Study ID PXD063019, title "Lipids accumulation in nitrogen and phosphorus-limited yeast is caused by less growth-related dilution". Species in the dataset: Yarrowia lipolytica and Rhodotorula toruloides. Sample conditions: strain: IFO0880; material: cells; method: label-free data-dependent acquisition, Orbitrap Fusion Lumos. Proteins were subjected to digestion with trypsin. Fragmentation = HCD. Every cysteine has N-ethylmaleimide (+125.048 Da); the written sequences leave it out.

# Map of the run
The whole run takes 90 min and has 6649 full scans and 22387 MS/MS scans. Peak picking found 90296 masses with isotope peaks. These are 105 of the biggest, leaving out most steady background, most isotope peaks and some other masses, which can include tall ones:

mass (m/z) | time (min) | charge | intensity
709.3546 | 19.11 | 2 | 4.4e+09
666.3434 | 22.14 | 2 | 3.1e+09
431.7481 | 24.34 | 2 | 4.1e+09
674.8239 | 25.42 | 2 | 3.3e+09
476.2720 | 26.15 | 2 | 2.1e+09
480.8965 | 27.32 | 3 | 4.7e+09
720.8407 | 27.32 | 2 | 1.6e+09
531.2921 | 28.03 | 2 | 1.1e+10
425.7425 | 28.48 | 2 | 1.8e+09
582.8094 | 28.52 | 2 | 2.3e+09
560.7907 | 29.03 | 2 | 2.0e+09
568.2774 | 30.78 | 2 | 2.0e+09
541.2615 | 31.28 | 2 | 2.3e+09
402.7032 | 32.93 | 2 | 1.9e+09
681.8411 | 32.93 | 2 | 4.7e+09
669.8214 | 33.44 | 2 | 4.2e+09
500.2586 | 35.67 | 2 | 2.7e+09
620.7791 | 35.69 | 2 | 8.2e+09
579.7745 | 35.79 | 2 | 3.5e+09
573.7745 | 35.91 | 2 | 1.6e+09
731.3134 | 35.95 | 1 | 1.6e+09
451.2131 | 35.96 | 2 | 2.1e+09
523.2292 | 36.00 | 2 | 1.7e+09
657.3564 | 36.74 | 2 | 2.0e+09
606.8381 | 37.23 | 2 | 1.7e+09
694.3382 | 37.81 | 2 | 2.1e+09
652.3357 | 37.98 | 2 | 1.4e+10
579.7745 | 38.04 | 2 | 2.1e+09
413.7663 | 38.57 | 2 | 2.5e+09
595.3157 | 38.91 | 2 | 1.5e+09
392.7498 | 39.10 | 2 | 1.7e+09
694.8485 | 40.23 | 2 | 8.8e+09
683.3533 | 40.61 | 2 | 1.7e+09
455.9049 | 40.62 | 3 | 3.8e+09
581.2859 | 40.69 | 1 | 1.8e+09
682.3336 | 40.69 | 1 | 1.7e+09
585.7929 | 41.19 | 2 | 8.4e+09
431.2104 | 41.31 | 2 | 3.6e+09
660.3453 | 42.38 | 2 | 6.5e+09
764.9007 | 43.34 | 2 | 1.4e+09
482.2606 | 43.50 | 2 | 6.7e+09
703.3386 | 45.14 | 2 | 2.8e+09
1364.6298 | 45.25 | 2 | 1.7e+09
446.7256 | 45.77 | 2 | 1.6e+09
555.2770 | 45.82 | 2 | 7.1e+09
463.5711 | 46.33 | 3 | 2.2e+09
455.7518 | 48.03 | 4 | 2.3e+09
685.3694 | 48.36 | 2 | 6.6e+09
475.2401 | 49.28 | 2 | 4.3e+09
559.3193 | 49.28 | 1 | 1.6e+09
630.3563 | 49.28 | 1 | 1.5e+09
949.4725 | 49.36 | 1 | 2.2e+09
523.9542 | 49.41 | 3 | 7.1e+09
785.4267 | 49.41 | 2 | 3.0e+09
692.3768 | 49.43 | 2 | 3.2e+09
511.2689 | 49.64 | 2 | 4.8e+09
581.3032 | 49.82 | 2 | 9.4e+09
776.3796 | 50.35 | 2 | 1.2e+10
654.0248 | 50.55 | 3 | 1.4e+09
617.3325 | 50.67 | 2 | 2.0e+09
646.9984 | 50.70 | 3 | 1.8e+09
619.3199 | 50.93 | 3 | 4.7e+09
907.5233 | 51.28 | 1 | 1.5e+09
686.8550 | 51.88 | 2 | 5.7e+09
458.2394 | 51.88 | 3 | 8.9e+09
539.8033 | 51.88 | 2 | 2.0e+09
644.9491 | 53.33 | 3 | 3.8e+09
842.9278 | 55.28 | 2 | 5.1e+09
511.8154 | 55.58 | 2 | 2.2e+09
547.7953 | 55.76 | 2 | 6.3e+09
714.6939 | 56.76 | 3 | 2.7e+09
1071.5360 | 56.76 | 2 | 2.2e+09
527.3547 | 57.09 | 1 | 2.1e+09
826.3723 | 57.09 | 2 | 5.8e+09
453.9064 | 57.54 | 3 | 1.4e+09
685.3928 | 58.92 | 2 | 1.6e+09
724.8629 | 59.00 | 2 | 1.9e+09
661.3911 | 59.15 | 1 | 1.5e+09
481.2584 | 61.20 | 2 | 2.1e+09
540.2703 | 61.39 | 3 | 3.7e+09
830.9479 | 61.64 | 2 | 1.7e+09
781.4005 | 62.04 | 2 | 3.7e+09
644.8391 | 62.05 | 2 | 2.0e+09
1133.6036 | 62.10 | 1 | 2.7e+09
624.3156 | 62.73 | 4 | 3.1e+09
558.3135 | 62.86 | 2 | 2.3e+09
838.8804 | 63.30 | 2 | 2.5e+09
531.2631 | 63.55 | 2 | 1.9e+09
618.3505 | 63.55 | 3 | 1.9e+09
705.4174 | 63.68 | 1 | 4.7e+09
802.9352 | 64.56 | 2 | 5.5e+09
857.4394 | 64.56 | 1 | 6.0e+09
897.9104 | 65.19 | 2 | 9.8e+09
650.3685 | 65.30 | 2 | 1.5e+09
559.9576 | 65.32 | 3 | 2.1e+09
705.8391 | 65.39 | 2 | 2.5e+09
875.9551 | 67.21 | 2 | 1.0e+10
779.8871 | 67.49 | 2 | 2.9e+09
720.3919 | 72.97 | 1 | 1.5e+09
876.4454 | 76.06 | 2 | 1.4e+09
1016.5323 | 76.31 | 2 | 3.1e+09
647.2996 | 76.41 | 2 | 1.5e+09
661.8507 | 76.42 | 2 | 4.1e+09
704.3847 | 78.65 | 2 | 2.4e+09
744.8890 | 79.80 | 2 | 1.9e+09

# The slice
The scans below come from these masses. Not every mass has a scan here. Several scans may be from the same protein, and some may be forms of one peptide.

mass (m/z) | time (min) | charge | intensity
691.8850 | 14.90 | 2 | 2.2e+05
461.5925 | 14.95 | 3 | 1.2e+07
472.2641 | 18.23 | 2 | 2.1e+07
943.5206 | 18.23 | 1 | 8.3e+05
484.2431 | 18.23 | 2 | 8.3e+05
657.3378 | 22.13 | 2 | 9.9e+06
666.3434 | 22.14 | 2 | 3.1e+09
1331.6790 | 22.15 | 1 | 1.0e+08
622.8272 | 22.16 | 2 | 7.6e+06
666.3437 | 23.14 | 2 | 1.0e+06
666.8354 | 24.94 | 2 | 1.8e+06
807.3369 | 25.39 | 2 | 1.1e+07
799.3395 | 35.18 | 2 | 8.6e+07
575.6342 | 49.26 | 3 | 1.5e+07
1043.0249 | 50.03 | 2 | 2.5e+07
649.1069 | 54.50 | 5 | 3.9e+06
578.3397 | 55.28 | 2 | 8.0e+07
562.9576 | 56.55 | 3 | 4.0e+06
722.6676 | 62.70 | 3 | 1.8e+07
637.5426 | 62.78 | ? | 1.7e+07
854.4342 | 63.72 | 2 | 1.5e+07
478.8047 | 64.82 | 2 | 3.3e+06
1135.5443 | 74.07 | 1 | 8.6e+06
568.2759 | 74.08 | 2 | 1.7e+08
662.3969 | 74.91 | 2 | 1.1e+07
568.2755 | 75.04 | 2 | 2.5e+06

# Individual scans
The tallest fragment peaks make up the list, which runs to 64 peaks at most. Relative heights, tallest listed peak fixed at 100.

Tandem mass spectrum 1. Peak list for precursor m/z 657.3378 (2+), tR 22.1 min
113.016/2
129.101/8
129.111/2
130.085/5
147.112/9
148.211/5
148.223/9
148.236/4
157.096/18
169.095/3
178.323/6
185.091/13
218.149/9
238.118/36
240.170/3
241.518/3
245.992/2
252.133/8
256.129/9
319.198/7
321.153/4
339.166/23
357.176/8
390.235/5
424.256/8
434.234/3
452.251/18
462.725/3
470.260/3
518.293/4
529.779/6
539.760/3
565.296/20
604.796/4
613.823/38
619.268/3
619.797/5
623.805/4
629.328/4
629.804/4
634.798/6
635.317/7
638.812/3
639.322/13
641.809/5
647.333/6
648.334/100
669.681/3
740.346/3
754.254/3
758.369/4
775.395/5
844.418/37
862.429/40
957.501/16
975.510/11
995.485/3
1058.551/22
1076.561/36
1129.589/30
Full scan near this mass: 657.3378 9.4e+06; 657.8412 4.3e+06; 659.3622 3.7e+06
Putative peptide: SPATIS[Dehydrated]QEQATAK, probability 0.80 / SPAT[Dehydrated]ISQEQATAK, probability 0.10
From: Chorismate synthase (FGENESH: predicted gene_5.249, A0A0K3CD71)
Annotation under the best match:
  147.112 y1
  218.149 y2
  319.198 y3
  390.235 y4
  518.293 y5
  647.333 y6
  775.395 y7
  844.418 y8
  957.501 y9
  1058.551 y10
  529.779 y10++
  1129.589 y11
  565.296 y11++
  613.823 y12++
  185.091 b2
  256.129 b3
  357.176 b4
  470.260 b5
  995.485 b10
  129.101 y1-H2O
  130.085 y1-NH3
  629.328 y6-H2O
  758.369 y7-NH3
  238.118 b3-H2O
  339.166 b4-H2O
  452.251 b5-H2O
  157.096 a2
  648.334 prec-H2O++
  169.095 int. PA

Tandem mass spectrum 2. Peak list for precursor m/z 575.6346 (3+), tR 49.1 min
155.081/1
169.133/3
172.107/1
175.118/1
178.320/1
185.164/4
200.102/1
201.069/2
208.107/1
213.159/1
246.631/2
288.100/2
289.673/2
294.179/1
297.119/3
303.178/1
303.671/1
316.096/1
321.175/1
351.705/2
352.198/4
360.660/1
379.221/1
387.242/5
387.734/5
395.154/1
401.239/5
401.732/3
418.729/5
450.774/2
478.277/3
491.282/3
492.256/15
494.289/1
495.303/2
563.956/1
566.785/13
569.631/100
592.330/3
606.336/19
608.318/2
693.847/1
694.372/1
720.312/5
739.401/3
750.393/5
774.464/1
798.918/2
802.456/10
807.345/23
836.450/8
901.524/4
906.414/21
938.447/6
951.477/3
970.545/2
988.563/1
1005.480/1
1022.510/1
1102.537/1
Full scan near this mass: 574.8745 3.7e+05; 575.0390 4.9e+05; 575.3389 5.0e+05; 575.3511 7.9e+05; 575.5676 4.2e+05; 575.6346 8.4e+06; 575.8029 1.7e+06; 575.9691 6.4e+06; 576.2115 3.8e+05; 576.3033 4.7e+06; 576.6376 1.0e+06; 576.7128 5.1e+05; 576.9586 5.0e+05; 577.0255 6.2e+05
Putative peptide: QPLRQPVVSCPYGR, probability 0.99
From: BY PROTMAP: gi|472583580|gb|EMS21213.1| DUF602 family, zinc finger protein [Rhodosporidium toruloides NP11] gi|647396940|emb|CDR39667.1| RHTO0S04e07624g1_1 [Rhodosporidium toruloides] (FGENESH: predicted gene_1.305, A0A0K3C4C7)
Annotation:
  175.118 y1
  492.256 y4
  246.631 y4++
  720.312 y5
  360.660 y5++
  807.345 y6
  906.414 y7
  1005.480 y8
  1102.537 y9
  693.847 y11++
  750.393 y12++
  798.918 y13++
  495.303 b4
  208.107 b2-H2O
  478.277 b4-NH3
  606.336 b5-NH3
  303.178 b5-H2O++
  303.671 b5-NH3++
  351.705 b6-H2O++
  352.198 b6-NH3++
  802.456 b7-NH3
  401.239 b7-H2O++
  401.732 b7-NH3++
  901.524 b8-NH3
  450.774 b8-H2O++
  988.563 b9-NH3
  494.289 b9-H2O++
  608.318 b10-H2O++
  569.631 prec-H2O+++
  288.100 int. SC-CO
  316.096 int. SC

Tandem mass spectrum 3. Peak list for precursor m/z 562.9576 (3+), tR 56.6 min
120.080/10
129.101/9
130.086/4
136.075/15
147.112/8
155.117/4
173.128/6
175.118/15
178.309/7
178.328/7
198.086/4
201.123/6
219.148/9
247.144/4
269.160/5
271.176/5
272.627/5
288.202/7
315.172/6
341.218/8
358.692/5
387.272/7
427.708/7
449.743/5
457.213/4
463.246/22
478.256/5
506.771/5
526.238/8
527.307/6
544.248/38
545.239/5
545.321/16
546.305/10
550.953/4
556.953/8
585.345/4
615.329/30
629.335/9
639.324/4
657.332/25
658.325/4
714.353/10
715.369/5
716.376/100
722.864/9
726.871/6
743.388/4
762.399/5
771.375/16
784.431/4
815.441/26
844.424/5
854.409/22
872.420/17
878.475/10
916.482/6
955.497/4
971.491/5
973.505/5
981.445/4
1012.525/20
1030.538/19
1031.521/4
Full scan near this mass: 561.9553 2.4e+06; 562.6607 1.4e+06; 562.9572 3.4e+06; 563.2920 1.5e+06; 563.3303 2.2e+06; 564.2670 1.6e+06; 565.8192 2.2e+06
Putative peptide: ARNDSIGGTVTCVIR, probability 0.99
From: Chorismate synthase (FGENESH: predicted gene_5.249, A0A0K3CD71)
Annotation:
  175.118 y1
  288.202 y2
  387.272 y3
  615.329 y4
  716.376 y5
  358.692 y5++
  815.441 y6
  916.482 y7
  973.505 y8
  1030.538 y9
  457.213 b4
  544.248 b5
  272.627 b5++
  657.332 b6
  714.353 b7
  771.375 b8
  872.420 b9
  971.491 b10
  271.176 y2-NH3
  449.743 y7-H2O++
  955.497 y8-H2O
  478.256 y8-H2O++
  1012.525 y9-H2O
  506.771 y9-H2O++
  526.238 b5-H2O
  639.324 b6-H2O
  854.409 b9-H2O
  427.708 b9-H2O++
  629.335 a6
  844.424 a9
  556.953 prec-H2O+++
  173.128 int. SI-CO
  201.123 int. SI

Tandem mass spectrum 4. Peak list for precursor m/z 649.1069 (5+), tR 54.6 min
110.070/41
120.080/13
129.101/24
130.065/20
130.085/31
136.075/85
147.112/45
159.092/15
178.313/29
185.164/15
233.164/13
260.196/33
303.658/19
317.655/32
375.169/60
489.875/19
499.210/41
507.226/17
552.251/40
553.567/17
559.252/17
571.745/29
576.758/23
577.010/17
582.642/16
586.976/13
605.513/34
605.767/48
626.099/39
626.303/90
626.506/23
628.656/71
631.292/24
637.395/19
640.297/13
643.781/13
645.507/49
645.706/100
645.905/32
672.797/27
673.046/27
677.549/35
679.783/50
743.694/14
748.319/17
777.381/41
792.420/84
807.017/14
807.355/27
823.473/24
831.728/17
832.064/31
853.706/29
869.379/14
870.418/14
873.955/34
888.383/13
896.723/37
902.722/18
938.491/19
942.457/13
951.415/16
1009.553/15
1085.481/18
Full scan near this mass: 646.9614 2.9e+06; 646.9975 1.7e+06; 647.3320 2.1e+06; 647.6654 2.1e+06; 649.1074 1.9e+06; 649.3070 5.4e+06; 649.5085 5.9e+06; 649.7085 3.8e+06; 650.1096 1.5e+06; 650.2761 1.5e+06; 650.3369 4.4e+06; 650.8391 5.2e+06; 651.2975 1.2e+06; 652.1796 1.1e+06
Putative peptide: DQRPHDYTETDHYPRPSHADWTYLLK, probability 0.99
From: Chorismate synthase (FGENESH: predicted gene_5.249, A0A0K3CD71)
Annotation:
  147.112 y1
  260.196 y2
  637.395 y5
  823.473 y6
  938.491 y7
  1009.553 y8
  792.420 y13++
  873.955 y14++
  628.656 y15+++
  743.694 y18+++
  777.381 y19+++
  831.728 y20+++
  626.099 y25^5
  317.655 b5++
  375.169 b6++
  507.226 b8++
  571.745 b9++
  679.783 b11++
  748.319 b12++
  499.210 b12+++
  553.567 b13+++
  807.017 b20+++
  902.722 b22+++
  129.101 y1-H2O
  130.085 y1-NH3
  869.379 b14-H2O++
  645.507 prec-H2O^5
  645.706 prec-NH3^5
  110.070 Imm-H
  136.075 Imm-Y
  159.092 Imm-W
  626.303 y25^5 M+1
  626.506 y25^5 M+2
  645.905 prec-NH3^5 M+1
  807.355 b20+++ M+1
  832.064 y20+++ M+1

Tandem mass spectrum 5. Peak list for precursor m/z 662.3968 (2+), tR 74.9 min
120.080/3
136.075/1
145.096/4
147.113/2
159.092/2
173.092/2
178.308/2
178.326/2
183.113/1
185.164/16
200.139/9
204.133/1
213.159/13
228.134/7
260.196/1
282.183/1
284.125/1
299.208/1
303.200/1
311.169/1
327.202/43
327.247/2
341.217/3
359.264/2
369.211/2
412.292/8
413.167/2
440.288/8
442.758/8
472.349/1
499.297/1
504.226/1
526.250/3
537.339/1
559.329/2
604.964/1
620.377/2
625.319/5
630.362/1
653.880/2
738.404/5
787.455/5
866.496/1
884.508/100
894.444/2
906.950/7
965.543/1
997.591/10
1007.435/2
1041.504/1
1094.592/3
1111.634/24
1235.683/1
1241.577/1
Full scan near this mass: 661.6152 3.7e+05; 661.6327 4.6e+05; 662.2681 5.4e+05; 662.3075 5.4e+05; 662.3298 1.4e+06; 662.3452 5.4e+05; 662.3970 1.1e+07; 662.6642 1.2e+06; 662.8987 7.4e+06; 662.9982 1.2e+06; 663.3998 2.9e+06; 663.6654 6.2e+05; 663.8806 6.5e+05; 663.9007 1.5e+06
Putative peptide: VLNLPGEEIVLK, probability 0.99
From: Multifunctional beta-oxidation protein (Rt10032_c25g6750, A0A511KQV6)
Annotation:
  147.113 y1
  260.196 y2
  359.264 y3
  472.349 y4
  787.455 y7
  884.508 y8
  442.758 y8++
  997.591 y9
  499.297 y9++
  1111.634 y10
  213.159 b2
  327.202 b3
  440.288 b4
  537.339 b5
  866.496 y8-H2O
  185.164 a2
  299.208 a3
  412.292 a4
  653.880 prec-NH3++
  200.139 int. LN-CO
  228.134 int. LN
  284.125 int. PGE
  341.217 int. LNL
  413.167 int. PGEE
  526.250 int. PGEEI
  625.319 int. PGEEIV

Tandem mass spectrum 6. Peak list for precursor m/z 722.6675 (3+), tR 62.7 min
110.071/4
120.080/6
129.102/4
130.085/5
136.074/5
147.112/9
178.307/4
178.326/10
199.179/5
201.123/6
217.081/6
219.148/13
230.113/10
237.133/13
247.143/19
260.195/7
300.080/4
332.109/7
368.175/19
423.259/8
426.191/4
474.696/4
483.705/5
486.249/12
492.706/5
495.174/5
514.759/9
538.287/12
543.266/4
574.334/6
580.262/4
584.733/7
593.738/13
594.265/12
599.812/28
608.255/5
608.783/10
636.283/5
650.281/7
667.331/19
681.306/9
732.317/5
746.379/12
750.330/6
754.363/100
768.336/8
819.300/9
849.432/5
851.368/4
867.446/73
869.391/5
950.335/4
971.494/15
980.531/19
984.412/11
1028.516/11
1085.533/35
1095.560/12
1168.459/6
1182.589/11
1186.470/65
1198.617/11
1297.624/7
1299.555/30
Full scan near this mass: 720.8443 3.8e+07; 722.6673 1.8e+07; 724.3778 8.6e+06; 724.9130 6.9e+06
Putative peptide: VHMPESSTDSDLLSEDYLK, probability 0.99
From: Chorismate synthase (FGENESH: predicted gene_5.249, A0A0K3CD71)
Annotation:
  147.112 y1
  260.195 y2
  423.259 y3
  538.287 y4
  667.331 y5
  754.363 y6
  867.446 y7
  980.531 y8
  1095.560 y9
  1182.589 y10
  1297.624 y11
  237.133 b2
  368.175 b3
  594.265 b5
  681.306 b6
  768.336 b7
  869.391 b8
  984.412 b9
  492.706 b9++
  1186.470 b11
  593.738 b11++
  1299.555 b12
  650.281 b12++
  750.330 b14++
  129.102 y1-H2O
  130.085 y1-NH3
  849.432 y7-H2O
  851.368 b8-H2O
  426.191 b8-H2O++
  483.705 b9-H2O++
  1168.459 b11-H2O
  584.733 b11-H2O++
  201.123 int. LS
  217.081 int. ES
  332.109 int. SED
  495.174 int. SEDY
  110.071 Imm-H
  136.074 Imm-Y

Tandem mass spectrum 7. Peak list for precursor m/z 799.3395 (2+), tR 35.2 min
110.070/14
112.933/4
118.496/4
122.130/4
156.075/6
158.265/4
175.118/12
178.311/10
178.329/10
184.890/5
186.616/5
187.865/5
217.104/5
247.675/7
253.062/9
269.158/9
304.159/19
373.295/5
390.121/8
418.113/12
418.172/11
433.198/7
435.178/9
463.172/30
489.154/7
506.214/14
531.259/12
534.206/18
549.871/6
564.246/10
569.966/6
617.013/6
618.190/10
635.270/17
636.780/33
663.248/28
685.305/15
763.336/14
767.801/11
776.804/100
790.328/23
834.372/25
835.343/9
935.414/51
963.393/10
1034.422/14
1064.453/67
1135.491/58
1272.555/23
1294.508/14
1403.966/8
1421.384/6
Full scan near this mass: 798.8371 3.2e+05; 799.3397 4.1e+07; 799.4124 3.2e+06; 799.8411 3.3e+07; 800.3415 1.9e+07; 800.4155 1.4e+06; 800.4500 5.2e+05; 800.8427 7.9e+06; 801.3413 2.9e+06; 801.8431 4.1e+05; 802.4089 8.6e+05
Putative peptide: CPHAETAQAMEER, probability 0.99
From: Chorismate synthase (FGENESH: predicted gene_5.249, A0A0K3CD71)
Annotation:
  175.118 y1
  304.159 y2
  433.198 y3
  564.246 y4
  635.270 y5
  763.336 y6
  834.372 y7
  935.414 y8
  1064.453 y9
  1135.491 y10
  1272.555 y11
  636.780 y11++
  685.305 y12++
  463.172 b3
  534.206 b4
  663.248 b5
  835.343 b7
  418.172 b7++
  963.393 b8
  1034.422 b9
  1294.508 b11
  435.178 a3
  506.214 a4
  790.328 prec-H2O++
  110.070 Imm-H

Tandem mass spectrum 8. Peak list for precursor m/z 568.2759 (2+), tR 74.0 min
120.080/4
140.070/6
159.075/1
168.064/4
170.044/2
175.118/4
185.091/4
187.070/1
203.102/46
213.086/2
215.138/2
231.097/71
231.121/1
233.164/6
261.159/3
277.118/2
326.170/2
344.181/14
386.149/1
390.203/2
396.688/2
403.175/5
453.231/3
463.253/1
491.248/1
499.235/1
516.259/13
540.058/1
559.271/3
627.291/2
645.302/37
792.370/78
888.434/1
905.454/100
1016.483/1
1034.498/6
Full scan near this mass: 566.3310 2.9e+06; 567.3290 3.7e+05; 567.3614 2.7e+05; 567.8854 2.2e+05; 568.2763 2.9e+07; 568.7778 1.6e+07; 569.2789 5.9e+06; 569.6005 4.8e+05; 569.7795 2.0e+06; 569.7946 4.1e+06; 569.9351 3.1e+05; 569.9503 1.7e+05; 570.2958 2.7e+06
Putative peptide: TELFELCR, probability 0.99
From: rRNA adenine N(6)-methyltransferase (FGENESH: predicted gene_16.130, A0A0K3CQG8)
Annotation:
  175.118 y1
  403.175 y2
  516.259 y3
  645.302 y4
  792.370 y5
  396.688 y5++
  905.454 y6
  453.231 y6++
  1034.498 y7
  231.097 b2
  344.181 b3
  491.248 b4
  386.149 y2-NH3
  499.235 y3-NH3
  627.291 y4-H2O
  888.434 y6-NH3
  1016.483 y7-H2O
  213.086 b2-H2O
  326.170 b3-H2O
  203.102 a2
  463.253 a4
  559.271 prec-H2O++
  233.164 int. LF-CO
  261.159 int. LF
  277.118 int. FE
  390.203 int. ELF
  120.080 Imm-F

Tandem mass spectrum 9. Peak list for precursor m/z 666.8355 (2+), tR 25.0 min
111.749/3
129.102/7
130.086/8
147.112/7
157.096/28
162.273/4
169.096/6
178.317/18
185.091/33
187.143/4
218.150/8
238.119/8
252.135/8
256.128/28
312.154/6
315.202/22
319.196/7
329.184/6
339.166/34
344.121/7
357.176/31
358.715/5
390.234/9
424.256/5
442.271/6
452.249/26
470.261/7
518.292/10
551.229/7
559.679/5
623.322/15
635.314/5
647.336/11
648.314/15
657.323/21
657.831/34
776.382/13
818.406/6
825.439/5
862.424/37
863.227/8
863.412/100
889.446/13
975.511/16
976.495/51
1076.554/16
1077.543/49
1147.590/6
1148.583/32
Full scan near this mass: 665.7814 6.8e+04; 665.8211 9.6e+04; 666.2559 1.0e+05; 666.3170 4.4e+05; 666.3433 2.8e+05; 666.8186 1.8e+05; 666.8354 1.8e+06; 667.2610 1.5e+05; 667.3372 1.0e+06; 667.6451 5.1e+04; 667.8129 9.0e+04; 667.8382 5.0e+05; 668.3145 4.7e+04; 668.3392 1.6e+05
Putative peptide: SPATISQ[Deamidated]EQATAK, probability 0.95
From: Chorismate synthase (FGENESH: predicted gene_5.249, A0A0K3CD71)
Annotation:
  147.112 y1
  218.150 y2
  319.196 y3
  390.234 y4
  518.292 y5
  647.336 y6
  776.382 y7
  863.412 y8
  976.495 y9
  1077.543 y10
  1148.583 y11
  623.322 y12++
  185.091 b2
  256.128 b3
  357.176 b4
  470.261 b5
  129.102 y1-H2O
  130.086 y1-NH3
  238.119 b3-H2O
  339.166 b4-H2O
  452.249 b5-H2O
  157.096 a2
  329.184 a4
  657.831 prec-H2O++
  169.096 int. PA

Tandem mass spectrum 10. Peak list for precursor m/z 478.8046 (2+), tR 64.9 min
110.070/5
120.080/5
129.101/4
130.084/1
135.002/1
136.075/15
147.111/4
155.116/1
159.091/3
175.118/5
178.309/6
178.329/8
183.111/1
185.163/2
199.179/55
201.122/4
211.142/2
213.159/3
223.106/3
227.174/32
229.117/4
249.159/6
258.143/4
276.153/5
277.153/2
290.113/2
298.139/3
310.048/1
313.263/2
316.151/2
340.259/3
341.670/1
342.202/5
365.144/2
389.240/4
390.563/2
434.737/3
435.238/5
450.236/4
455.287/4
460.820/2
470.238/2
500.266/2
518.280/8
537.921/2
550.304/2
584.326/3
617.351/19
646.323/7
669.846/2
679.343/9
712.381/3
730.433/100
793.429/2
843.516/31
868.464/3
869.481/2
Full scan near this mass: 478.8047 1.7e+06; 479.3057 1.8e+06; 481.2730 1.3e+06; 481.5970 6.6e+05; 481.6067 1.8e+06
Putative peptide: ILLVELEK, probability 0.99
From: Multifunctional beta-oxidation protein (Rt10032_c25g6750, A0A511KQV6)
Annotation:
  147.111 y1
  276.153 y2
  389.240 y3
  518.280 y4
  617.351 y5
  730.433 y6
  843.516 y7
  227.174 b2
  340.259 b3
  129.101 y1-H2O
  130.084 y1-NH3
  258.143 y2-H2O
  500.266 y4-H2O
  199.179 a2
  185.163 int. LV-CO
  201.122 int. VE-CO
  213.159 int. LV
  229.117 int. VE
  342.202 int. LVE
  455.287 int. LLVE

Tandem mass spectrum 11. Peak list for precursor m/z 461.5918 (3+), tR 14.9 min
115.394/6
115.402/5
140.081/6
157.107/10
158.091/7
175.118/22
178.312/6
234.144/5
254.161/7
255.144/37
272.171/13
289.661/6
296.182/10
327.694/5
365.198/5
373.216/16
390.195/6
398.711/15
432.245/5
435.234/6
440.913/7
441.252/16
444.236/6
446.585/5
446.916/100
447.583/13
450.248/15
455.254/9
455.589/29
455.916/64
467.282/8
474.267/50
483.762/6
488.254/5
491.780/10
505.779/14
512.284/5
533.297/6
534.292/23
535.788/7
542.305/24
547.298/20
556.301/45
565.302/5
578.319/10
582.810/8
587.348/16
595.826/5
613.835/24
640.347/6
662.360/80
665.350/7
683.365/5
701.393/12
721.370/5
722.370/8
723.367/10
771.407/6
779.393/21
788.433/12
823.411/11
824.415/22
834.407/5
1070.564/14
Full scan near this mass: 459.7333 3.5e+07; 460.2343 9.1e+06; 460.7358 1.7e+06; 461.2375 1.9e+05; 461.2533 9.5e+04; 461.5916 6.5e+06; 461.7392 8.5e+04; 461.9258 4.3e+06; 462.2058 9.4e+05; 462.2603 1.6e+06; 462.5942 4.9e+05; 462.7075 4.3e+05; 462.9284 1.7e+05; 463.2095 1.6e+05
Putative peptide: RRPGQSNLTTPR, probability 0.99
From: Chorismate synthase (FGENESH: predicted gene_5.249, A0A0K3CD71)
Annotation:
  175.118 y1
  272.171 y2
  373.216 y3
  474.267 y4
  587.348 y5
  701.393 y6
  788.433 y7
  1070.564 y10
  535.788 y10++
  613.835 y11++
  157.107 b2++
  467.282 b4
  234.144 b4++
  398.711 b7++
  455.254 b8++
  505.779 b9++
  556.301 b10++
  158.091 y1-NH3
  254.161 y2-H2O
  255.144 y2-NH3
  771.407 y7-NH3
  296.182 b2-NH3
  450.248 b4-NH3
  578.319 b5-NH3
  289.661 b5-NH3++
  665.350 b6-NH3
  779.393 b7-NH3
  390.195 b7-NH3++
  547.298 b10-H2O++
  595.826 b11-H2O++
  455.589 prec-H2O+++
  455.916 prec-NH3+++

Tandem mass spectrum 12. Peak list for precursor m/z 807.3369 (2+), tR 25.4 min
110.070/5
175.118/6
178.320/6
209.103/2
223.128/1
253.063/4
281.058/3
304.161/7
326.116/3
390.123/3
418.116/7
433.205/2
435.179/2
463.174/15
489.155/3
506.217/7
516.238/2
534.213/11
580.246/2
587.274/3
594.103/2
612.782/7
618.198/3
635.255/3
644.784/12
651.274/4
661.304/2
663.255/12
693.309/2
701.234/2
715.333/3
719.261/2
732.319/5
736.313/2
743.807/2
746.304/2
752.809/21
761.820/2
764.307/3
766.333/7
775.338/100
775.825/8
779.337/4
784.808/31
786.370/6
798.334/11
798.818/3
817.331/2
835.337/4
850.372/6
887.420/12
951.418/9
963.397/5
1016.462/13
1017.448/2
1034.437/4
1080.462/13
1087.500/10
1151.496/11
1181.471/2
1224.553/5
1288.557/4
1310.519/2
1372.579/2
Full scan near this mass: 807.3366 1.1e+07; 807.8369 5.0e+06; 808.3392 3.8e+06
Compared with scan 7, the neutral mass is about 15.99 Da heavier. Shared peaks include scan 7's b4, b5, b7, b8, b9, y1, y2 and y3. Shifted by that mass: scan 7's b11 to 1310.519, y4 to 580.246, y5 to 651.274, y6 to 779.337, y7 to 850.372.
Putative peptide: CPHAETAQAM[Oxidation]EER, probability 0.99
From: Chorismate synthase (FGENESH: predicted gene_5.249, A0A0K3CD71)
Annotation:
  175.118 y1
  304.161 y2
  433.205 y3
  580.246 y4
  651.274 y5
  779.337 y6
  850.372 y7
  951.418 y8
  1080.462 y9
  1151.496 y10
  1288.557 y11
  644.784 y11++
  693.309 y12++
  326.116 b2
  463.174 b3
  534.213 b4
  663.255 b5
  764.307 b6
  835.337 b7
  963.397 b8
  1034.437 b9
  1181.471 b10
  1310.519 b11
  516.238 y4-CH4SO
  587.274 y5-CH4SO
  715.333 y6-CH4SO
  786.370 y7-CH4SO
  887.420 y8-CH4SO
  1016.462 y9-CH4SO
  1087.500 y10-CH4SO
  1224.553 y11-CH4SO
  612.782 y11-CH4SO++
  746.304 b6-H2O
  817.331 b7-H2O
  435.179 a3
  506.217 a4
  736.313 a6
  775.338 prec-CH4SO++
  798.334 prec-H2O++
  798.818 prec-NH3++
  110.070 Imm-H

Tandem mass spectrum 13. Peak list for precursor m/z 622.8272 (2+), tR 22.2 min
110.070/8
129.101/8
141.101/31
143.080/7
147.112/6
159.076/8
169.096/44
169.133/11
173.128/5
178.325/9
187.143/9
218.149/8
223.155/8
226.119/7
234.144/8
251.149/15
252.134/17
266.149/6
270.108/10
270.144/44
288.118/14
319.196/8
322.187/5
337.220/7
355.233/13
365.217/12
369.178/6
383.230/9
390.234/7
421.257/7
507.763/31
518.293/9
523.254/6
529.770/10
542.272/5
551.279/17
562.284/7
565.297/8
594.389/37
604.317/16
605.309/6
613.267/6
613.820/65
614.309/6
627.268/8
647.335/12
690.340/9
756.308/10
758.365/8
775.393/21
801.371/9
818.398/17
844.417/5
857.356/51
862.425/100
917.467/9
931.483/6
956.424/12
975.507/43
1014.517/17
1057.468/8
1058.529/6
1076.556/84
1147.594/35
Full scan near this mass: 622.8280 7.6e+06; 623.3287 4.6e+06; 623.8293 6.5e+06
Compared with scan 9, the neutral mass is about 88.02 Da lighter. The peaks in common include that scan's y1, y2, y3, y4, y5 and y6. Moved by the same mass: scan 9's y8 to 775.393 (y7 here).
Putative peptide: PATISQEQATAK, probability 0.99
From: Chorismate synthase (FGENESH: predicted gene_5.249, A0A0K3CD71)
Annotation:
  147.112 y1
  218.149 y2
  319.196 y3
  390.234 y4
  518.293 y5
  647.335 y6
  775.393 y7
  862.425 y8
  975.507 y9
  1076.556 y10
  1147.594 y11
  169.096 b2
  270.144 b3
  383.230 b4
  129.101 y1-H2O
  758.365 y7-NH3
  844.417 y8-H2O
  529.770 y10-H2O++
  565.297 y11-H2O++
  252.134 b3-H2O
  365.217 b4-H2O
  141.101 a2
  355.233 a4
  613.820 prec-H2O++
  614.309 prec-NH3++

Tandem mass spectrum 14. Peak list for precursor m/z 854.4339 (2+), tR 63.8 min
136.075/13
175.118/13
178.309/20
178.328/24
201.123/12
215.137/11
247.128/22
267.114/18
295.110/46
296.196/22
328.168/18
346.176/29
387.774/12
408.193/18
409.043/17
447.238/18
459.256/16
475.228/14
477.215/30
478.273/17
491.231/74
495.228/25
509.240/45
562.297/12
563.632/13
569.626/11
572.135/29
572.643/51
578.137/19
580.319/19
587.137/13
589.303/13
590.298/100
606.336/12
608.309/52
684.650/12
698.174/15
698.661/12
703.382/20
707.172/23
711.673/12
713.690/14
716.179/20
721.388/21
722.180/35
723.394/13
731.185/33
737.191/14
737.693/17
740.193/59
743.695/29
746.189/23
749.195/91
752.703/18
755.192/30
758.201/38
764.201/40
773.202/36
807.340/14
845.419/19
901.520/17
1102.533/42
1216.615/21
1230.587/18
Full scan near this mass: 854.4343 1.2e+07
Against scan 2, the neutral mass is about 17.03 Da lighter. The peaks in common include scan 2's y1, y6 and y9. Shifted by that mass: scan 2's b4 to 478.273.
Putative peptide: [Gln->pyro-Glu]-QPLRQPVVSCPYGR, probability 0.90
From: BY PROTMAP: gi|472583580|gb|EMS21213.1| DUF602 family, zinc finger protein [Rhodosporidium toruloides NP11] gi|647396940|emb|CDR39667.1| RHTO0S04e07624g1_1 [Rhodosporidium toruloides] (FGENESH: predicted gene_1.305, A0A0K3C4C7)
Annotation:
  175.118 y1
  807.340 y6
  1102.533 y9
  1230.587 y10
  478.273 b4
  606.336 b5
  703.382 b6
  901.520 b8
  1216.615 b10
  475.228 y4-NH3
  589.303 b5-NH3
  845.419 prec-H2O++
  136.075 Imm-Y

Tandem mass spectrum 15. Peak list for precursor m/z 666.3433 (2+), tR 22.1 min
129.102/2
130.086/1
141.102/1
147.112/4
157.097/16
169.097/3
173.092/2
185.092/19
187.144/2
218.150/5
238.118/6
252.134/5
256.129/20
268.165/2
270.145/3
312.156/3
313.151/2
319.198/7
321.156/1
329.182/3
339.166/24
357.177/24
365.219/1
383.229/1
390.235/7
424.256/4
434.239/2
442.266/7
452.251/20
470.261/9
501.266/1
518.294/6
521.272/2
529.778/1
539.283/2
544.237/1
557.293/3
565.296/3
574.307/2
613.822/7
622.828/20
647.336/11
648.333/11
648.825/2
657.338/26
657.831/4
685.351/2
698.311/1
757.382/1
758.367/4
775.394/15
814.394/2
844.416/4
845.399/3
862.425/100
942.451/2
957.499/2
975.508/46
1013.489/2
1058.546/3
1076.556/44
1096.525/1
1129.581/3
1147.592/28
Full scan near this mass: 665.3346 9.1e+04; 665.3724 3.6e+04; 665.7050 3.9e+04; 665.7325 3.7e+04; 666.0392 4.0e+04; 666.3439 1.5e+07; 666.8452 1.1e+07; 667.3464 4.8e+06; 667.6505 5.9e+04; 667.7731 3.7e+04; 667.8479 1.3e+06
Against scan 9, the neutral mass is about 0.98 Da lighter. Shared peaks include scan 9's b4, b5, y1, y2, y3, y4, y5 and y6. Shifted by that mass: that scan's y7 to 775.394, y8 to 862.425, y9 to 975.508, y10 to 1076.556, y11 to 1147.592.
Putative peptide: SPATISQEQATAK, probability 0.99
From: Chorismate synthase (FGENESH: predicted gene_5.249, A0A0K3CD71)
Annotation:
  147.112 y1
  218.150 y2
  319.198 y3
  390.235 y4
  518.294 y5
  647.336 y6
  775.394 y7
  862.425 y8
  975.508 y9
  1076.556 y10
  1147.592 y11
  574.307 y11++
  622.828 y12++
  185.092 b2
  256.129 b3
  357.177 b4
  470.261 b5
  557.293 b6
  685.351 b7
  814.394 b8
  942.451 b9
  1013.489 b10
  129.102 y1-H2O
  130.086 y1-NH3
  501.266 y5-NH3
  757.382 y7-H2O
  758.367 y7-NH3
  844.416 y8-H2O
  845.399 y8-NH3
  957.499 y9-H2O
  1058.546 y10-H2O
  529.778 y10-H2O++
  1129.581 y11-H2O
  565.296 y11-H2O++
  613.822 y12-H2O++
  238.118 b3-H2O
  339.166 b4-H2O
  452.251 b5-H2O
  539.283 b6-H2O
  1096.525 b11-H2O
  157.097 a2
  329.182 a4
  442.266 a5
  657.338 prec-H2O++
  657.831 prec-NH3++
  141.102 int. PA-CO
  169.097 int. PA
  173.092 int. AT
  252.134 int. PAT-H2O
  270.145 int. PAT
  383.229 int. PATI

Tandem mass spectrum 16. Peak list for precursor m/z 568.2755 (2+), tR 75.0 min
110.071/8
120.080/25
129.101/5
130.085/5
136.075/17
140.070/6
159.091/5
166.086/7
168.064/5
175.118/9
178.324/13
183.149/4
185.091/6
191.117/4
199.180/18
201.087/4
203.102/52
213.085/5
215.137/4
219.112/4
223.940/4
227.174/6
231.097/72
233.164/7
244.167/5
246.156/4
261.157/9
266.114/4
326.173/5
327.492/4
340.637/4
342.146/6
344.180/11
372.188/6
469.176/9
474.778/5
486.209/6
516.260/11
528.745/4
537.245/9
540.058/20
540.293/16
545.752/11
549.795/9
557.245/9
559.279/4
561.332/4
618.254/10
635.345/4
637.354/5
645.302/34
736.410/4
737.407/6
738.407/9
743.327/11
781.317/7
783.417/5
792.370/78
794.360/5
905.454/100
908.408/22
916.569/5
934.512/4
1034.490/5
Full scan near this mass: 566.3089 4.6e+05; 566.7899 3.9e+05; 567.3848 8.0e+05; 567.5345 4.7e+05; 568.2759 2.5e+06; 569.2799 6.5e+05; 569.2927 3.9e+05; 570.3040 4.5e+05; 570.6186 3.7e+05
The same precursor as scan 8. Recurring here: scan 8's b2, b3, y1, y3, y4, y5, y6 and y7.
Putative peptide: TELFELCR, probability 0.99
From: rRNA adenine N(6)-methyltransferase (FGENESH: predicted gene_16.130, A0A0K3CQG8)
Annotation:
  175.118 y1
  516.260 y3
  645.302 y4
  792.370 y5
  905.454 y6
  1034.490 y7
  231.097 b2
  344.180 b3
  213.085 b2-H2O
  326.173 b3-H2O
  203.102 a2
  233.164 int. LF-CO
  261.157 int. LF
  342.146 int. LC
  618.254 int. FELC
  120.080 Imm-F

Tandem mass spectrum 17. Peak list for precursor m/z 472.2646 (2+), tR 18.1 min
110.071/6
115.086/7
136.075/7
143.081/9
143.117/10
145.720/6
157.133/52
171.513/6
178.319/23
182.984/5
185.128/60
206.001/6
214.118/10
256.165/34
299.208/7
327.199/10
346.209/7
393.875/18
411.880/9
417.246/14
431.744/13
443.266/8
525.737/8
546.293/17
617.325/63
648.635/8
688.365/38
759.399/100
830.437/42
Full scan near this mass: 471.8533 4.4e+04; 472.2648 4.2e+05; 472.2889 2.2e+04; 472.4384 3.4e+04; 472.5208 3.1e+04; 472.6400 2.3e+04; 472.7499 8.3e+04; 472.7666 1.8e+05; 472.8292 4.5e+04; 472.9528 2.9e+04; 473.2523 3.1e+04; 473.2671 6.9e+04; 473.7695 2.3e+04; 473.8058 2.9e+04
Putative peptide: LAAAAEAQAK, probability 0.99
From: BY PROTMAP: gi|472583580|gb|EMS21213.1| DUF602 family, zinc finger protein [Rhodosporidium toruloides NP11] gi|647396940|emb|CDR39667.1| RHTO0S04e07624g1_1 [Rhodosporidium toruloides] (FGENESH: predicted gene_1.305, A0A0K3C4C7)
Annotation:
  346.209 y3
  417.246 y4
  546.293 y5
  617.325 y6
  688.365 y7
  759.399 y8
  830.437 y9
  185.128 b2
  256.165 b3
  327.199 b4
  157.133 a2
  299.208 a4
  115.086 int. AA-CO
  143.081 int. AA
  214.118 int. AAA

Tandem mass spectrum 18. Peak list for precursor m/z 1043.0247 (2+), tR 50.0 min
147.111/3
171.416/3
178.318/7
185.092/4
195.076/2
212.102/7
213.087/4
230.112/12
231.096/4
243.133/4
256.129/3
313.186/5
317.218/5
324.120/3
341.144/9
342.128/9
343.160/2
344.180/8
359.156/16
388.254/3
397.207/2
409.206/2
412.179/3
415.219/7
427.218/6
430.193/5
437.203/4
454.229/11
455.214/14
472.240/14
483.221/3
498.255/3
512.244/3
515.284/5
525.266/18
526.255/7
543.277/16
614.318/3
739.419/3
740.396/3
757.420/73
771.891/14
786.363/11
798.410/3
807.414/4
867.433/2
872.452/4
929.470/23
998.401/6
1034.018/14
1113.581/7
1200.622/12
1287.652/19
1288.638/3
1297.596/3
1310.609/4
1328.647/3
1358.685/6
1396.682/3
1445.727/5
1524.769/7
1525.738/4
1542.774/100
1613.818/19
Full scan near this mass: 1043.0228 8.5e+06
Putative peptide: QTELAPSASSALGDPNGTAAVK, probability 0.99
From: Small rab GTPase Rab7a (FGENESH: predicted gene_6.158, A0A0K3CFT7)
Annotation:
  147.111 y1
  317.218 y3
  388.254 y4
  757.420 y8
  872.452 y9
  929.470 y10
  1113.581 y12
  1200.622 y13
  1287.652 y14
  1358.685 y15
  1445.727 y16
  1542.774 y17
  771.891 y17++
  1613.818 y18
  807.414 y18++
  230.112 b2
  359.156 b3
  472.240 b4
  543.277 b5
  798.410 b8
  1328.647 b14
  739.419 y8-H2O
  740.396 y8-NH3
  1524.769 y17-H2O
  1525.738 y17-NH3
  212.102 b2-H2O
  213.087 b2-NH3
  341.144 b3-H2O
  342.128 b3-NH3
  454.229 b4-H2O
  455.214 b4-NH3
  525.266 b5-H2O
  526.255 b5-NH3
  867.433 b9-H2O
  1310.609 b14-H2O
  515.284 a5
  1034.018 prec-H2O++
  185.092 int. PS
  231.096 int. TE
  243.133 int. EL
  256.129 int. APS
  343.160 int. PSAS
  344.180 int. TEL
  415.219 int. TELA
  430.193 int. PSASS
  512.244 int. PNGTAA

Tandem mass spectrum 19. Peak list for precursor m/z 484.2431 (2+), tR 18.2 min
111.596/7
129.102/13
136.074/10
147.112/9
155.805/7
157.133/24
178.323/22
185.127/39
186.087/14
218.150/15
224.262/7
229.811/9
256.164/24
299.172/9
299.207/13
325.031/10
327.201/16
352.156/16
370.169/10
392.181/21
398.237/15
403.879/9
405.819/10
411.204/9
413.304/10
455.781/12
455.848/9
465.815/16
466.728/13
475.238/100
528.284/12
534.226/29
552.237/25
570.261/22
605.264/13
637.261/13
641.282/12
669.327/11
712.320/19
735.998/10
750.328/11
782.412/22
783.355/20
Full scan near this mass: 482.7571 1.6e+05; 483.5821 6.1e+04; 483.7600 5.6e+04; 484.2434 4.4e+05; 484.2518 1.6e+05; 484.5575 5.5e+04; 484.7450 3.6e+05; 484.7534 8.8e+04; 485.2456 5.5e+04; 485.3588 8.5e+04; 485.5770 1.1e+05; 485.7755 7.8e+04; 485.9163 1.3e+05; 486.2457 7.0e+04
Compared with scan 17, this peptide measures about 23.96 Da heavier. Recurring here: scan 17's b2, b3 and b4. Moved by the same mass: that scan's y6 to 641.282, y7 to 712.320, y8 to 783.355.
Putative peptide: LAAAAEAQAK + an aluminium ion in place of three protons (+23.958 Da) (site open), probability 0.90
From: BY PROTMAP: gi|472583580|gb|EMS21213.1| DUF602 family, zinc finger protein [Rhodosporidium toruloides NP11] gi|647396940|emb|CDR39667.1| RHTO0S04e07624g1_1 [Rhodosporidium toruloides] (FGENESH: predicted gene_1.305, A0A0K3C4C7)
Annotation:
  147.112 y1
  218.150 y2
  641.282 y6
  712.320 y7
  783.355 y8
  392.181 y8++
  185.127 b2
  256.164 b3
  327.201 b4
  398.237 b5
  750.328 b8
  129.102 y1-H2O
  552.237 y5-H2O
  157.133 a2
  299.207 a4
  475.238 prec-H2O++

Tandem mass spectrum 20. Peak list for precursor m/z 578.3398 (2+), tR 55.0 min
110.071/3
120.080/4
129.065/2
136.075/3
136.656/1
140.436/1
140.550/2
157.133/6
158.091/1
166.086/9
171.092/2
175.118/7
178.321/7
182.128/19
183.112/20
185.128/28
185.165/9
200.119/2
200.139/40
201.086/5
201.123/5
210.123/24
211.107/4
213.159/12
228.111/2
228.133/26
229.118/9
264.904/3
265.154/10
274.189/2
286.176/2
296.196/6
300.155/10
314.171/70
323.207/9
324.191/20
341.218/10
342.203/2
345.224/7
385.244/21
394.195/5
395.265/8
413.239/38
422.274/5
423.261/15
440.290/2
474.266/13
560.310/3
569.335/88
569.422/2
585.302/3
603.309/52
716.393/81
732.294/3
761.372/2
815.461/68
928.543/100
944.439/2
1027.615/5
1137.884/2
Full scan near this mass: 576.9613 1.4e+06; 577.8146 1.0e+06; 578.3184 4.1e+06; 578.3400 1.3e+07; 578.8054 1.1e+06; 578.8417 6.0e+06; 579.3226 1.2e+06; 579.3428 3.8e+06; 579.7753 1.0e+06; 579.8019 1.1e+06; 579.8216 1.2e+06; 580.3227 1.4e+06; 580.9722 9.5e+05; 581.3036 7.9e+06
Putative peptide: QVIVIEEAVR, probability 0.99
From: rRNA adenine N(6)-methyltransferase (FGENESH: predicted gene_16.130, A0A0K3CQG8)
Annotation:
  175.118 y1
  274.189 y2
  345.224 y3
  474.266 y4
  603.309 y5
  716.393 y6
  815.461 y7
  928.543 y8
  1027.615 y9
  228.133 b2
  341.218 b3
  440.290 b4
  158.091 y1-NH3
  585.302 y5-H2O
  210.123 b2-H2O
  211.107 b2-NH3
  323.207 b3-H2O
  324.191 b3-NH3
  422.274 b4-H2O
  423.261 b4-NH3
  200.139 a2
  569.335 prec-H2O++
  185.165 int. VI-CO
  201.086 int. EA
  213.159 int. VI
  300.155 int. EAV
  342.203 int. VIE

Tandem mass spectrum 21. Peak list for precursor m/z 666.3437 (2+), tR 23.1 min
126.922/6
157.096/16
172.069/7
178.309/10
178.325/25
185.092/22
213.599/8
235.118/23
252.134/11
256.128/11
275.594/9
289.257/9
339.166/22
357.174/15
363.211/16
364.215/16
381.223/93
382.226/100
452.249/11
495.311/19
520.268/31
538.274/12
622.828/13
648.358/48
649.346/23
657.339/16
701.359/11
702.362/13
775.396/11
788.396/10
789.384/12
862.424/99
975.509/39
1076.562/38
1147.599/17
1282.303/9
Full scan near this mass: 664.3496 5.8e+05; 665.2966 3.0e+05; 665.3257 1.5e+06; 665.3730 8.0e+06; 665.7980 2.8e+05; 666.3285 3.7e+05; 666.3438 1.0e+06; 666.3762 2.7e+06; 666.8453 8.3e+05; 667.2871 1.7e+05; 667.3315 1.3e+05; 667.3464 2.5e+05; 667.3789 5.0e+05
Same precursor as scan 15. The peaks in common include scan 15's b3, b4, y7, y8, y9, y10, y11 and y12++.
Putative peptide: SPATISQEQATAK, probability 0.99
From: Chorismate synthase (FGENESH: predicted gene_5.249, A0A0K3CD71)
Annotation:
  775.396 y7
  862.424 y8
  975.509 y9
  1076.562 y10
  1147.599 y11
  622.828 y12++
  185.092 b2
  256.128 b3
  357.174 b4
  339.166 b4-H2O
  452.249 b5-H2O
  157.096 a2
  657.339 prec-H2O++

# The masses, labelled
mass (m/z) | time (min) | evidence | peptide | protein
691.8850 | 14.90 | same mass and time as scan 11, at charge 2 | RRPGQSNLTTPR | Chorismate synthase (A0A0K3CD71)
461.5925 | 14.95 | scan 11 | RRPGQSNLTTPR | Chorismate synthase (A0A0K3CD71)
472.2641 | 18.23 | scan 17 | LAAAAEAQAK | BY PROTMAP: gi|472583580|gb|EMS21213.1| DUF602 family, zinc finger protein [Rhodosporidium toruloides NP11] gi|647396940|emb|CDR39667.1| RHTO0S04e07624g1_1 [Rhodosporidium toruloides] (A0A0K3C4C7)
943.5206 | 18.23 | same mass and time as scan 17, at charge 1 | LAAAAEAQAK | BY PROTMAP: gi|472583580|gb|EMS21213.1| DUF602 family, zinc finger protein [Rhodosporidium toruloides NP11] gi|647396940|emb|CDR39667.1| RHTO0S04e07624g1_1 [Rhodosporidium toruloides] (A0A0K3C4C7)
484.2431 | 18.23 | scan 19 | LAAAAEAQAK with an aluminium ion in place of three protons (+23.958 Da) (unlocalised) | BY PROTMAP: gi|472583580|gb|EMS21213.1| DUF602 family, zinc finger protein [Rhodosporidium toruloides NP11] gi|647396940|emb|CDR39667.1| RHTO0S04e07624g1_1 [Rhodosporidium toruloides] (A0A0K3C4C7)
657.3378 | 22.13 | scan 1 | SPATIS[Dehydrated]QEQATAK (site uncertain) | Chorismate synthase (A0A0K3CD71)
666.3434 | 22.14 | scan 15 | SPATISQEQATAK | Chorismate synthase (A0A0K3CD71)
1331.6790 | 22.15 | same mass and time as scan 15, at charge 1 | SPATISQEQATAK | Chorismate synthase (A0A0K3CD71)
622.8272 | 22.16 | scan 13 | PATISQEQATAK | Chorismate synthase (A0A0K3CD71)
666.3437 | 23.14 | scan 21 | SPATISQEQATAK | Chorismate synthase (A0A0K3CD71)
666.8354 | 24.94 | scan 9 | SPATISQ[Deamidated]EQATAK | Chorismate synthase (A0A0K3CD71)
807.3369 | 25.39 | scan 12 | CPHAETAQAM[Oxidation]EER | Chorismate synthase (A0A0K3CD71)
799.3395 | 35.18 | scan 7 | CPHAETAQAMEER | Chorismate synthase (A0A0K3CD71)
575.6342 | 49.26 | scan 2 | QPLRQPVVSCPYGR | BY PROTMAP: gi|472583580|gb|EMS21213.1| DUF602 family, zinc finger protein [Rhodosporidium toruloides NP11] gi|647396940|emb|CDR39667.1| RHTO0S04e07624g1_1 [Rhodosporidium toruloides] (A0A0K3C4C7)
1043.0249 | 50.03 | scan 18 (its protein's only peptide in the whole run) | QTELAPSASSALGDPNGTAAVK | Small rab GTPase Rab7a (A0A0K3CFT7) (rests on one peptide)
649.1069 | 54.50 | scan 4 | DQRPHDYTETDHYPRPSHADWTYLLK | Chorismate synthase (A0A0K3CD71)
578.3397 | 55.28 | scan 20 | QVIVIEEAVR | rRNA adenine N(6)-methyltransferase (A0A0K3CQG8)
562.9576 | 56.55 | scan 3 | ARNDSIGGTVTCVIR | Chorismate synthase (A0A0K3CD71)
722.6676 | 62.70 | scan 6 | VHMPESSTDSDLLSEDYLK | Chorismate synthase (A0A0K3CD71)
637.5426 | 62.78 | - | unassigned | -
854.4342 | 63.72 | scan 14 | [Gln->pyro-Glu]-QPLRQPVVSCPYGR | BY PROTMAP: gi|472583580|gb|EMS21213.1| DUF602 family, zinc finger protein [Rhodosporidium toruloides NP11] gi|647396940|emb|CDR39667.1| RHTO0S04e07624g1_1 [Rhodosporidium toruloides] (A0A0K3C4C7)
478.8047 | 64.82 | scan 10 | ILLVELEK | Multifunctional beta-oxidation protein (A0A511KQV6)
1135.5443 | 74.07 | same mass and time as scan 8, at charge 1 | TELFELCR | rRNA adenine N(6)-methyltransferase (A0A0K3CQG8)
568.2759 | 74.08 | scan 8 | TELFELCR | rRNA adenine N(6)-methyltransferase (A0A0K3CQG8)
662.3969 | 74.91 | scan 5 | VLNLPGEEIVLK | Multifunctional beta-oxidation protein (A0A511KQV6)
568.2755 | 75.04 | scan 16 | TELFELCR | rRNA adenine N(6)-methyltransferase (A0A0K3CQG8)

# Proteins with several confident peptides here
- Scans 1, 3, 4, 6, 7, 9, 11, 12, 13, 15 and 21: 7 peptides of Chorismate synthase (FGENESH: predicted gene_5.249, A0A0K3CD71). These scans cover residues 46-57, 87-112, 161-179, 196-208, 214-228 and 315-327 of its 410 residues.
- Scans 2, 14, 17 and 19: 2 peptides of BY PROTMAP: gi|472583580|gb|EMS21213.1| DUF602 family, zinc finger protein [Rhodosporidium toruloides NP11] gi|647396940|emb|CDR39667.1| RHTO0S04e07624g1_1 [Rhodosporidium toruloides] (FGENESH: predicted gene_1.305, A0A0K3C4C7). These scans cover residues 42-55 and 254-263 of its 327 residues.
- Scans 5 and 10: 2 peptides of Multifunctional beta-oxidation protein (Rt10032_c25g6750, A0A511KQV6). These scans cover residues 225-236 and 326-333 of its 1750 residues.
- Scans 8, 16 and 20: 2 peptides of rRNA adenine N(6)-methyltransferase (FGENESH: predicted gene_16.130, A0A0K3CQG8). These scans cover residues 70-77 and 133-142 of its 392 residues.